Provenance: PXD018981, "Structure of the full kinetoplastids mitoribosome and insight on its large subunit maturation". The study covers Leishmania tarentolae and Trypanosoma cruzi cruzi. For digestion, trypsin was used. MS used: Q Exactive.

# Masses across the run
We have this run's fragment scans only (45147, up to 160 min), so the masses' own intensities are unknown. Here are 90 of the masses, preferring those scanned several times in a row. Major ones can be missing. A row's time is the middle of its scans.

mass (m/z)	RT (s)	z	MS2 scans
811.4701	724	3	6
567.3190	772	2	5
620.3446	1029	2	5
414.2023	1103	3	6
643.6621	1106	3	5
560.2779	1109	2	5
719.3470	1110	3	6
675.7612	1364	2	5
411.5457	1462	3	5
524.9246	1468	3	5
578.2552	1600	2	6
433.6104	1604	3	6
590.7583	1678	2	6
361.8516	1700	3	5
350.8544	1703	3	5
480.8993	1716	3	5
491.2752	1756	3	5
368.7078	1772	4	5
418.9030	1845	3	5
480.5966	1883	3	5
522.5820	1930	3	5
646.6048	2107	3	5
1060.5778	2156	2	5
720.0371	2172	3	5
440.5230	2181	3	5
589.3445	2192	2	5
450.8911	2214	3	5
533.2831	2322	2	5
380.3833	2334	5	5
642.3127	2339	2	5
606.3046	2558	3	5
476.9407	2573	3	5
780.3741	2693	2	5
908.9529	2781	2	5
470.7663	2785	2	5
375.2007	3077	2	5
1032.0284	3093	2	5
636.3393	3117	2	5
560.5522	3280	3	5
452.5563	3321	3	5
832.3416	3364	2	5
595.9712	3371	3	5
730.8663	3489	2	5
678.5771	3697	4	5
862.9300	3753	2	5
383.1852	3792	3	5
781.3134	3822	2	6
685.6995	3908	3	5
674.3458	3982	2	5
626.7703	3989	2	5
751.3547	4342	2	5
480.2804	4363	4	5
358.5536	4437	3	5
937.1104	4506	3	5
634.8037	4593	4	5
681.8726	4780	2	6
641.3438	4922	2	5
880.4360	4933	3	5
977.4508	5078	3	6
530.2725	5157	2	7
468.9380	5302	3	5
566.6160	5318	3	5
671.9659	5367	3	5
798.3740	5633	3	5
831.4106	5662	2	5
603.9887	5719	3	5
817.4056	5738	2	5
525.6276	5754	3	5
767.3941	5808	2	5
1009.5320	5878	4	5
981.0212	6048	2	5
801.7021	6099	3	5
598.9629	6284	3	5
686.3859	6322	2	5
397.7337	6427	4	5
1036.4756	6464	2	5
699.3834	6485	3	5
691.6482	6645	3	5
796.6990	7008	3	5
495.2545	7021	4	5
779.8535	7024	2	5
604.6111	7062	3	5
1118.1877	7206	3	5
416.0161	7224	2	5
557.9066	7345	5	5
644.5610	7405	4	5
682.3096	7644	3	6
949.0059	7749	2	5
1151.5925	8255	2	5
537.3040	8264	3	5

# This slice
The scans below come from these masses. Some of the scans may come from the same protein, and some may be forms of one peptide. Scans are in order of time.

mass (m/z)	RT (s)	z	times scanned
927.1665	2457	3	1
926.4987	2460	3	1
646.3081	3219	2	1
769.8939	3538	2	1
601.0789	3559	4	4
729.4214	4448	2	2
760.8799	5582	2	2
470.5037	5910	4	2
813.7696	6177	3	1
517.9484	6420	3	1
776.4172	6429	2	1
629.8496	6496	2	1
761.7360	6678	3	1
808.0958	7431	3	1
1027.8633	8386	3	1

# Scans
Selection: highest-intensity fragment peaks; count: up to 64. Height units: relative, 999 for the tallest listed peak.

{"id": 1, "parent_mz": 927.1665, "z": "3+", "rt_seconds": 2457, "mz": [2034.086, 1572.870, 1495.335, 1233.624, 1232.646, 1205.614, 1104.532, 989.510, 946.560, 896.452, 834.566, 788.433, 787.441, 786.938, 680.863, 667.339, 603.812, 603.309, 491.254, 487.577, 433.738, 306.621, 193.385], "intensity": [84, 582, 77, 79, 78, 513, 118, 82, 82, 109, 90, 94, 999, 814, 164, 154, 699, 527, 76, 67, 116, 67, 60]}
Peak identities: -
Peptide call: unknown

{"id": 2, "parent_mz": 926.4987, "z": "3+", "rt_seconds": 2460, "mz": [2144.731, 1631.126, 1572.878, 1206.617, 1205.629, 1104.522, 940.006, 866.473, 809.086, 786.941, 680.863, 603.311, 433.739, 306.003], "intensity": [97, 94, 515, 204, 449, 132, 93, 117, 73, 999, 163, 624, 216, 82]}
Peak identities: 603.311 y11++, 786.941 b14++, 1205.629 y11, 1572.878 b14
Peptide call: FVRSLRAM[Oxidation]PALNSLTIAEMEVVASR (prob. 50%); alternatively something else (prob. 50%)

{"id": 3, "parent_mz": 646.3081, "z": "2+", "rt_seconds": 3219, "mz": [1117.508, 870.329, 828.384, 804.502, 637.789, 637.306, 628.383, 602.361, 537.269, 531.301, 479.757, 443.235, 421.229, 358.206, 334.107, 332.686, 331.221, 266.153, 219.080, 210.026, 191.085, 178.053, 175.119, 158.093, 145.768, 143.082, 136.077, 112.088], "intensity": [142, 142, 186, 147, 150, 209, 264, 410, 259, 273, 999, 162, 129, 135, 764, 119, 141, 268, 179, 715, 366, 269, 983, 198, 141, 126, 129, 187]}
Peak identities: 112.088 R-NH3 immonium, 158.093 y1-NH3, 175.119 y1, 191.085 a2, 219.080 b2, 331.221 y2, 334.107 b3, 443.235 y3-NH3, 479.757 y8++, 531.301 y4, 537.269 y9++, 637.306 precursor-H2O++, 637.789 precursor-NH3++, 1117.508 b10
Peptide call: SMDLQADAERR (prob. 80%); alternatively something else (prob. 20%)

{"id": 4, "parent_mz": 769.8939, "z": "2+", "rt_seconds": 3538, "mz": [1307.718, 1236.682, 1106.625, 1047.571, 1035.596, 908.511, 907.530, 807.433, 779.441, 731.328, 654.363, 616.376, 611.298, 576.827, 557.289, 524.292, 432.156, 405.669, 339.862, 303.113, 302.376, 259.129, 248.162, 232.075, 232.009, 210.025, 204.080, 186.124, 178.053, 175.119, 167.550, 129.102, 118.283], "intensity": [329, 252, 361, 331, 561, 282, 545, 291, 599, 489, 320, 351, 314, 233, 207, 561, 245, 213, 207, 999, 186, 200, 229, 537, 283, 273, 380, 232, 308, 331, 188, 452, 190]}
Peak identities: 175.119 y1, 204.080 a2, 232.075 b2, 303.113 b3, 432.156 b4, 616.376 y5, 779.441 y6, 907.530 y7, 1035.596 y8, 1106.625 y9
Peptide call: C[Carbamidomethyl]AAEAQKYTVLQR isolated at M+1 (prob. 99%)

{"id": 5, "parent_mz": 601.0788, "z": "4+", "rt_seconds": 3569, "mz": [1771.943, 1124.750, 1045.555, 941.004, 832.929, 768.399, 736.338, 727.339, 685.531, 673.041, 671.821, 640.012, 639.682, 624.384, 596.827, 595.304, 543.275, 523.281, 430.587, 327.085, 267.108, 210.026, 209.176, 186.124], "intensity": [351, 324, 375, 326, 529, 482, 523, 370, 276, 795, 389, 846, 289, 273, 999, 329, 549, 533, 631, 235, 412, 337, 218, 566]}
Peak identities: -
Peptide call: unknown

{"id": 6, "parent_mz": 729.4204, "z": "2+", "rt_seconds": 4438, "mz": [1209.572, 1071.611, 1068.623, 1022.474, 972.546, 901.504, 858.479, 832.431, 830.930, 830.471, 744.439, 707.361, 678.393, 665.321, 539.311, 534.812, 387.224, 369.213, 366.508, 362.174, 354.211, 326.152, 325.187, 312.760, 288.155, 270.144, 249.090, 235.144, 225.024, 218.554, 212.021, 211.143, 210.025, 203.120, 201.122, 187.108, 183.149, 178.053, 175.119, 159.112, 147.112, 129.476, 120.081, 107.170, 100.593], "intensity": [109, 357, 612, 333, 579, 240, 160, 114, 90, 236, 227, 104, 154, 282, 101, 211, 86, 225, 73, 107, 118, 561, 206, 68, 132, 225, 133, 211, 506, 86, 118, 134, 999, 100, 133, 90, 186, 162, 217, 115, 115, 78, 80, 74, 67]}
Peak identities: 159.112 a2, 175.119 y1, 187.108 b2, 270.144 b3-H2O, 288.155 b3, 369.213 b4-H2O, 387.224 b4, 830.471 y7, 901.504 y8, 972.546 y9, 1071.611 y10
Peptide call: SVTVVAASLEKTPR (prob. 99%)

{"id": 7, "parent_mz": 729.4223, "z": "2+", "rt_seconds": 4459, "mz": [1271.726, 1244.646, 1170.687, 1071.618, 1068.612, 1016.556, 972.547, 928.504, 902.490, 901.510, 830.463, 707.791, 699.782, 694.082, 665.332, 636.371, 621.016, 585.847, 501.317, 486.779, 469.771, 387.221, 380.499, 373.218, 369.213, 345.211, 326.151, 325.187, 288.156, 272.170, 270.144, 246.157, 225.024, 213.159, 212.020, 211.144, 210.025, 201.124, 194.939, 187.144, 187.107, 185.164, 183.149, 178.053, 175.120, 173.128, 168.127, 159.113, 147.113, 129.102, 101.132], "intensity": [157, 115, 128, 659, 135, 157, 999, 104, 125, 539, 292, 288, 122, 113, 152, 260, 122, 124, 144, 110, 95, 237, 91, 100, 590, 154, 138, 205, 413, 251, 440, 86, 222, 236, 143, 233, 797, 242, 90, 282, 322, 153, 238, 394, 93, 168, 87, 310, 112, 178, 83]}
Same precursor as scan 6 and at about the same time. The peaks in common include scan 6's b2, b3, b4, y1, y7, y8, y9 and y10.
Peak identities: 159.113 a2, 173.128 internal VT-CO, 175.120 y1, 187.107 b2, 201.124 internal VT, 270.144 b3-H2O, 272.170 y2, 288.156 b3, 369.213 b4-H2O, 373.218 y3, 387.221 b4, 486.779 y9++, 501.317 y4, 585.847 y11++, 636.371 y12++, 830.463 y7, 901.510 y8, 972.547 y9, 1071.618 y10, 1170.687 y11, 1271.726 y12
Peptide call: SVTVVAASLEKTPR (prob. 99%)

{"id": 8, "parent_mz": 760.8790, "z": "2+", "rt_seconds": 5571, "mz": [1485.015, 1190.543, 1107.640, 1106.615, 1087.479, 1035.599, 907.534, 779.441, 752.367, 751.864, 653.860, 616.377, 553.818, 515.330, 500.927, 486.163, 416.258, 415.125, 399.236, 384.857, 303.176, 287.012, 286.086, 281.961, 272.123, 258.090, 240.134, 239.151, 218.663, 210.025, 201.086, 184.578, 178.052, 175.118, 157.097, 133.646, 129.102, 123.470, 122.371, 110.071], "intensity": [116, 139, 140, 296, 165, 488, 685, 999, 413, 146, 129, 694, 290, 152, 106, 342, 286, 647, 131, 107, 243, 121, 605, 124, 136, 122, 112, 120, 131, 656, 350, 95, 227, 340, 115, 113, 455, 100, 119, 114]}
Peak identities: 175.118 y1, 201.086 internal AE, 258.090 a3, 272.123 internal AAE, 286.086 b3, 303.176 y2, 399.236 y3-NH3, 415.125 b4, 416.258 y3, 486.163 b5, 515.330 y4, 553.818 y9++, 616.377 y5, 653.860 y11++, 751.864 precursor-H2O++, 752.367 precursor-NH3++, 779.441 y6, 907.534 y7, 1035.599 y8, 1087.479 b10-H2O, 1106.615 y9
Peptide call: C[Pyro-carbamidomethyl]AAEAQKYTVLQR (prob. 75%); alternatively something else (prob. 25%)

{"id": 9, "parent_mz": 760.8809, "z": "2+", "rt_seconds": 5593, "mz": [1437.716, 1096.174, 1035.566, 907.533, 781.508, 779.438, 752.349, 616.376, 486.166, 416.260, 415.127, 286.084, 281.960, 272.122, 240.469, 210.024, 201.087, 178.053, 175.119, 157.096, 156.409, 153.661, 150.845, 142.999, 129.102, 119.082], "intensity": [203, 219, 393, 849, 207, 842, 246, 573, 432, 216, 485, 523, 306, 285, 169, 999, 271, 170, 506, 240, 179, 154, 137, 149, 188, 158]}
Peak identities: 175.119 y1, 201.087 internal AE, 272.122 internal AAE, 286.084 b3, 415.127 b4, 416.260 y3, 486.166 b5, 616.376 y5, 779.438 y6, 907.533 y7
Peptide call: C[Pyro-carbamidomethyl]AAEAQKYTVLQR (prob. 70%); alternatively something else (prob. 30%)

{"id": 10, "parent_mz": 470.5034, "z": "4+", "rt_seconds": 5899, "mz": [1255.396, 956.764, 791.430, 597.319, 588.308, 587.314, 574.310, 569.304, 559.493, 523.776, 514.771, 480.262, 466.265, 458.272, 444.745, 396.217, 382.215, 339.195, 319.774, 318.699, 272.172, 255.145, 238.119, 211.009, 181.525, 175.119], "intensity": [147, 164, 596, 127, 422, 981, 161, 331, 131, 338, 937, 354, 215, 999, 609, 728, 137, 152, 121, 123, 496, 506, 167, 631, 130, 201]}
Peak identities: 175.119 y1, 255.145 y2-NH3, 272.172 y2, 339.195 b6++, 396.217 b7++, 444.745 b8++, 458.272 y4, 480.262 b9++, 514.771 b10-H2O++, 523.776 b10++, 569.304 y5-H2O, 587.314 y5, 588.308 b11-H2O++, 597.319 b11++, 791.430 b7
Peptide call: GNRVHLNPASFVESVPR (prob. 99%)

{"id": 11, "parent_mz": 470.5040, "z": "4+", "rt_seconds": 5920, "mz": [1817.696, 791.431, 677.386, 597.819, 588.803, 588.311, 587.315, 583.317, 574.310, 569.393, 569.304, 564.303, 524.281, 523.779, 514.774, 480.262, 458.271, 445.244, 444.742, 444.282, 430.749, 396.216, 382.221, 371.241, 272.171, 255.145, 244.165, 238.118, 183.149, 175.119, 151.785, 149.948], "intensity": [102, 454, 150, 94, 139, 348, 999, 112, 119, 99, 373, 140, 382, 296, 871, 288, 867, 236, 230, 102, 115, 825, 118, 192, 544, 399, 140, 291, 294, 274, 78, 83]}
The same precursor as scan 10 and at about the same time. Recurring here: that scan's b7++, b8++, b9++, b10++, y1, y2, y4 and y5.
Peak identities: 175.119 y1, 255.145 y2-NH3, 272.171 y2, 371.241 y3, 396.216 b7++, 444.742 b8++, 445.244 b8++ M+1, 458.271 y4, 480.262 b9++, 514.774 b10-H2O++, 523.779 b10++, 524.281 b10++ M+1, 564.303 b5, 569.304 y5-H2O, 587.315 y5, 588.311 b11-H2O++, 588.803 b11-NH3++, 677.386 b6, 791.431 b7
Peptide call: GNRVHLNPASFVESVPR (prob. 99%)

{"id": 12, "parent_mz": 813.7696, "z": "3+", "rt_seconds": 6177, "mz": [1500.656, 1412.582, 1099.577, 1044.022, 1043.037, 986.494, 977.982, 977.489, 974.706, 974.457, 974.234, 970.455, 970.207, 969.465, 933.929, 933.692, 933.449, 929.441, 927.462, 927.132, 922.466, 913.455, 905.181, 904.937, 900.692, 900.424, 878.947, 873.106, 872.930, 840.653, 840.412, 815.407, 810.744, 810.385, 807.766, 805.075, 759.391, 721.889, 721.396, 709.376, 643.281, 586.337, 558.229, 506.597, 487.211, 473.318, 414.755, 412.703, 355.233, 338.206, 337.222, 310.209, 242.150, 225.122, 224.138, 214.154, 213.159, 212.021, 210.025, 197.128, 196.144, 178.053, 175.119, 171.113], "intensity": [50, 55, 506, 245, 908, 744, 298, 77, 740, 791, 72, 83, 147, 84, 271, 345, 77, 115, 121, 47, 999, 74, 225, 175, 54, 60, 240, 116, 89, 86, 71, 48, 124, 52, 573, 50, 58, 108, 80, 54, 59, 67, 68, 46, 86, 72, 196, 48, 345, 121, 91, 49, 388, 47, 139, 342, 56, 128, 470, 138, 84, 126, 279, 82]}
Peak identities: 171.113 internal GL, 175.119 y1, 214.154 a2, 224.138 b2-H2O, 225.122 b2-NH3, 242.150 b2, 337.222 b3-H2O, 338.206 b3-NH3, 355.233 b3, 473.318 y4, 721.396 y13++, 807.766 precursor-H2O+++, 878.947 y16++, 913.455 y17-H2O++, 922.466 y17++, 977.489 y18-H2O++, 977.982 y18-NH3++, 986.494 y18++, 1043.037 y19++, 1099.577 y20++
Peptide call: QLILQSEGEAQAEVNRAEGLKR (prob. 90%)

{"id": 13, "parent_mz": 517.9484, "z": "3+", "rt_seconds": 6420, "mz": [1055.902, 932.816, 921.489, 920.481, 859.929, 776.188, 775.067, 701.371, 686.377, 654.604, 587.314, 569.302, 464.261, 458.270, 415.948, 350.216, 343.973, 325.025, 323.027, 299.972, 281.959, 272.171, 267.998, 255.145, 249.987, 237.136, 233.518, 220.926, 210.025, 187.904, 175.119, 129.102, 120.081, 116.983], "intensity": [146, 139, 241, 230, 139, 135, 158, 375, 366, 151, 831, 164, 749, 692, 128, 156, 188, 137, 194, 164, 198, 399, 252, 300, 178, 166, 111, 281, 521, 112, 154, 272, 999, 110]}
Compared with scan 10, the neutral mass is about 327.16 Da lighter. The peaks in common include scan 10's y1, y2, y4 and y5. Moved by the same mass: that scan's b7 to 464.261 (b4 here).
Peak identities: 120.081 F immonium, 175.119 y1, 237.136 b2, 255.145 y2-NH3, 272.171 y2, 350.216 b3, 458.270 y4, 464.261 b4, 569.302 y5-H2O, 587.314 y5, 686.377 y6, 701.371 b7-H2O, 920.481 y8, 921.489 y8 M+1
Peptide call: VHLNPASFVESVPR (prob. 99%)

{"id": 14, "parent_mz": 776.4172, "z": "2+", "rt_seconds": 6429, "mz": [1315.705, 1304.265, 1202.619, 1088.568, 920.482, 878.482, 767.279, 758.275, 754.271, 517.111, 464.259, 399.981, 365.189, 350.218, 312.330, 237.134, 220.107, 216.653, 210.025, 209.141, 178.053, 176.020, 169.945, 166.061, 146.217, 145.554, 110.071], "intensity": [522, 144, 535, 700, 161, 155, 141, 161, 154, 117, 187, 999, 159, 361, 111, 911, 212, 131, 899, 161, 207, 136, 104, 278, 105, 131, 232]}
Same neutral mass as scan 13, in a different charge state and at about the same time. Shared peaks include scan 13's b2, b3, b4 and y8.
Peak identities: 110.071 H immonium, 209.141 a2, 237.134 b2, 350.218 b3, 464.259 b4, 920.482 y8, 1088.568 y10, 1202.619 y11, 1315.705 y12
Peptide call: VHLNPASFVESVPR (prob. 90%)

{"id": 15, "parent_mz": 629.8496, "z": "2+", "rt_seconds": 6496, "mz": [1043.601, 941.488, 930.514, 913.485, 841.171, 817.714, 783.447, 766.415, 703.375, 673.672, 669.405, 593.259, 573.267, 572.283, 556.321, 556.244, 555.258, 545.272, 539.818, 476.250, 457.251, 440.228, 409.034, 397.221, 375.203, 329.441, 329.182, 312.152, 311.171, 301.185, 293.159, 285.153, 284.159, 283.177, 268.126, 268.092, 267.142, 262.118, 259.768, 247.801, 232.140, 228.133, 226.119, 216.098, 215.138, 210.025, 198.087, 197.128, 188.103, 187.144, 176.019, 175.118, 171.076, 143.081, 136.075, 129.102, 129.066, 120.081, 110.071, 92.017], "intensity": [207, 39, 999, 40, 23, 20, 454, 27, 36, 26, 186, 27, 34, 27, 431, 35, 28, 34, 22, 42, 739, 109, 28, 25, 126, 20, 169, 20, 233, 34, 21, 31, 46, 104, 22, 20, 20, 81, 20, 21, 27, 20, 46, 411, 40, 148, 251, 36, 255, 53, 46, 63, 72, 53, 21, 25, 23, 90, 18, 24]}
Peak identities: 120.081 F immonium, 175.118 y1, 187.144 internal TI-CO, 188.103 a2, 197.128 internal VP, 198.087 b2-H2O, 215.138 internal TI, 216.098 b2, 226.119 internal PQ, 228.133 internal NI, 232.140 y2, 262.118 internal FN, 301.185 a3, 311.171 b3-H2O, 312.152 b3-NH3, 329.182 b3, 375.203 internal IFN, 440.228 y4-NH3, 457.251 y4, 476.250 b4, 556.321 y5, 572.283 b5-H2O, 573.267 b5-NH3, 669.405 y6, 703.375 b6, 766.415 y7-NH3, 783.447 y7, 913.485 y8-NH3, 930.514 y8, 1043.601 y9
Peptide call: NTIFNIVPQGR (prob. 99%)

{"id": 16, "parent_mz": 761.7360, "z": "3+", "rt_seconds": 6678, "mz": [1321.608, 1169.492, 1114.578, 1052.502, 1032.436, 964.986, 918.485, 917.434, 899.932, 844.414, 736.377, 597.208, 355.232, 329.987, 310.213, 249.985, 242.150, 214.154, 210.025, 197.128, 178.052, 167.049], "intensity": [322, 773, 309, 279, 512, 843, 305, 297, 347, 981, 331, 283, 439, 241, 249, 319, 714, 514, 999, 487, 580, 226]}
Against scan 12, the neutral mass is about 156.10 Da lighter. Shared peaks include that scan's b2 and b3. Shifted by that mass, divided by the ion's charge: that scan's y17++ to 844.414 (y16++ here), y19++ to 964.986 (y18++ here).
Peak identities: 214.154 a2, 242.150 b2, 355.232 b3, 736.377 y14++, 844.414 y16++, 899.932 y17-NH3++, 964.986 y18++
Peptide call: QLILQSEGEAQAEVNRAEGLK (prob. 60%); alternatively something else (prob. 40%)

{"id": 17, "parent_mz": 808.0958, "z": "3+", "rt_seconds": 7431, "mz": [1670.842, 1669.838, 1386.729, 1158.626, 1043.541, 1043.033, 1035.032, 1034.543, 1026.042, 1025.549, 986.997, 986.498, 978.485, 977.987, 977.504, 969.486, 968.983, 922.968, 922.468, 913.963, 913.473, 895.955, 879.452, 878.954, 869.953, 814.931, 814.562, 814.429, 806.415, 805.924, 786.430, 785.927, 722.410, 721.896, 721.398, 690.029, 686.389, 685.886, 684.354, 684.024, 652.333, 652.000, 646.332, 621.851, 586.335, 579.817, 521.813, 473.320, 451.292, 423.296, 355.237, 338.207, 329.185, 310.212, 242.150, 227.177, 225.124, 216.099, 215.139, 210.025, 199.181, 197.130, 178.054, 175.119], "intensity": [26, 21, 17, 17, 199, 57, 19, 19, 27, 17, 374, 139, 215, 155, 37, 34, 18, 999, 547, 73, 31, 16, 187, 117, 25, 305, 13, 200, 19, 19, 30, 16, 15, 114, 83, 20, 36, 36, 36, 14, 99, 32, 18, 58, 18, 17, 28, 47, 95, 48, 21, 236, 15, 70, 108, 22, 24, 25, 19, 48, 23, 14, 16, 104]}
Relative to scan 12, this peptide measures about 17.02 Da lighter. Recurring here: that scan's y1, y4, y13++, y16++, y17++, y18++ and y19++. Moved by the same mass: scan 12's b2 to 225.124, b3 to 338.207.
Peak identities: 175.119 y1, 197.130 a2, 199.181 internal LI-CO, 216.099 internal QS, 225.124 b2, 227.177 internal LI, 242.150 internal LQ, 310.212 a3, 329.185 internal LQS, 338.207 b3, 355.237 internal ILQ, 423.296 a4, 451.292 b4, 473.320 y4, 521.813 y9++, 586.335 y10++, 621.851 y11++, 685.886 y12++, 686.389 y12++ M+1, 721.398 y13++, 721.896 y13++ M+1, 785.927 y14++, 786.430 y14++ M+1, 805.924 y15-NH3++, 814.429 y15++, 814.931 y15++ M+1, 869.953 y16-H2O++, 878.954 y16++, 879.452 y16++ M+1, 913.473 y17-H2O++, 913.963 y17-NH3++, 922.468 y17++, 922.968 y17++ M+1, 977.504 y18-H2O++, 977.987 y18-NH3++, 978.485 y18-NH3++ M+1, 986.498 y18++, 1043.033 y19++
Peptide call: [Gln->pyro-Glu]-QLILQSEGEAQAEVNRAEGLKR (prob. 99%)

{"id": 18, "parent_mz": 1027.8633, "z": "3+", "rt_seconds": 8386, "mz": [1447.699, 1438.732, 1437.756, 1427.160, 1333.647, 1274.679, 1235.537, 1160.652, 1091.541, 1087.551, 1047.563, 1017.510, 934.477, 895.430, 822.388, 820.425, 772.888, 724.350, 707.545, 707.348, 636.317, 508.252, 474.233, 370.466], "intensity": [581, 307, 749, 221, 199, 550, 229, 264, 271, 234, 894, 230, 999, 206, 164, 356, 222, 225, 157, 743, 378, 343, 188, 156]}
Peak identities: 474.233 internal NPVY, 508.252 y4, 636.317 y5, 707.348 y6, 724.350 b13++, 772.888 b14++, 820.425 y7, 895.430 b16-NH3++, 934.477 y8, 1017.510 b18++, 1047.563 y9, 1091.541 b10, 1160.652 y10, 1274.679 y11, 1333.647 b12, 1437.756 y12, 1447.699 b13
Peptide call: IVDAEKASYNIENPVYNLLNLAQTTMR isolated at M+1 (prob. 99%)

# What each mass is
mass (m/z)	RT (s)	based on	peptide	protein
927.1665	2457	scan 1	no label	-
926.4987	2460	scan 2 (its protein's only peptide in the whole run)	FVRSLRAM[Oxidation]PALNSLTIAEMEVVASR (uncertain)	Target of rapamycin (TOR) kinase 1 (A0A2V2WDA3), if the peptide is right (rests on one peptide)
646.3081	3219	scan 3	SMDLQADAERR (uncertain)	Band 7 domain-containing protein (A0A7J6XZ76), if the peptide is right
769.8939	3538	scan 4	C[Carbamidomethyl]AAEAQKYTVLQR isolated at M+1	Band 7 domain-containing protein (A0A7J6XZ76)
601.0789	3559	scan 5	no label	-
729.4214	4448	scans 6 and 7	SVTVVAASLEKTPR	Band 7 domain-containing protein (A0A7J6XZ76)
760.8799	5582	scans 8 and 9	C[Pyro-carbamidomethyl]AAEAQKYTVLQR (uncertain)	Band 7 domain-containing protein (A0A7J6XZ76), if the peptide is right
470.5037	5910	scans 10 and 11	GNRVHLNPASFVESVPR	Band 7 domain-containing protein (A0A7J6XZ76)
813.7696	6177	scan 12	QLILQSEGEAQAEVNRAEGLKR	Band 7 domain-containing protein (A0A7J6XZ76)
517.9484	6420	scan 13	VHLNPASFVESVPR	Band 7 domain-containing protein (A0A7J6XZ76)
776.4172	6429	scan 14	VHLNPASFVESVPR	Band 7 domain-containing protein (A0A7J6XZ76)
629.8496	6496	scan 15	NTIFNIVPQGR	Band 7 domain-containing protein (A0A7J6XZ76)
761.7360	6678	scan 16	QLILQSEGEAQAEVNRAEGLK (uncertain)	Band 7 domain-containing protein (A0A7J6XZ76), if the peptide is right
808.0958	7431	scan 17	[Gln->pyro-Glu]-QLILQSEGEAQAEVNRAEGLKR	Band 7 domain-containing protein (A0A7J6XZ76)
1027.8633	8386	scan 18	IVDAEKASYNIENPVYNLLNLAQTTMR isolated at M+1	Band 7 domain-containing protein (A0A7J6XZ76)

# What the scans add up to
- Scans 4, 6, 7, 10, 11, 12, 13, 14, 15, 17 and 18: 7 peptides of Band 7 domain-containing protein (ECC02_007263, A0A7J6XZ76, Trypanosoma cruzi). These scans cover residues 71-98, 162-188, 255-276, 280-292 and 310-323 of its 406 residues. Scans 3, 8, 9 and 16 may belong here too.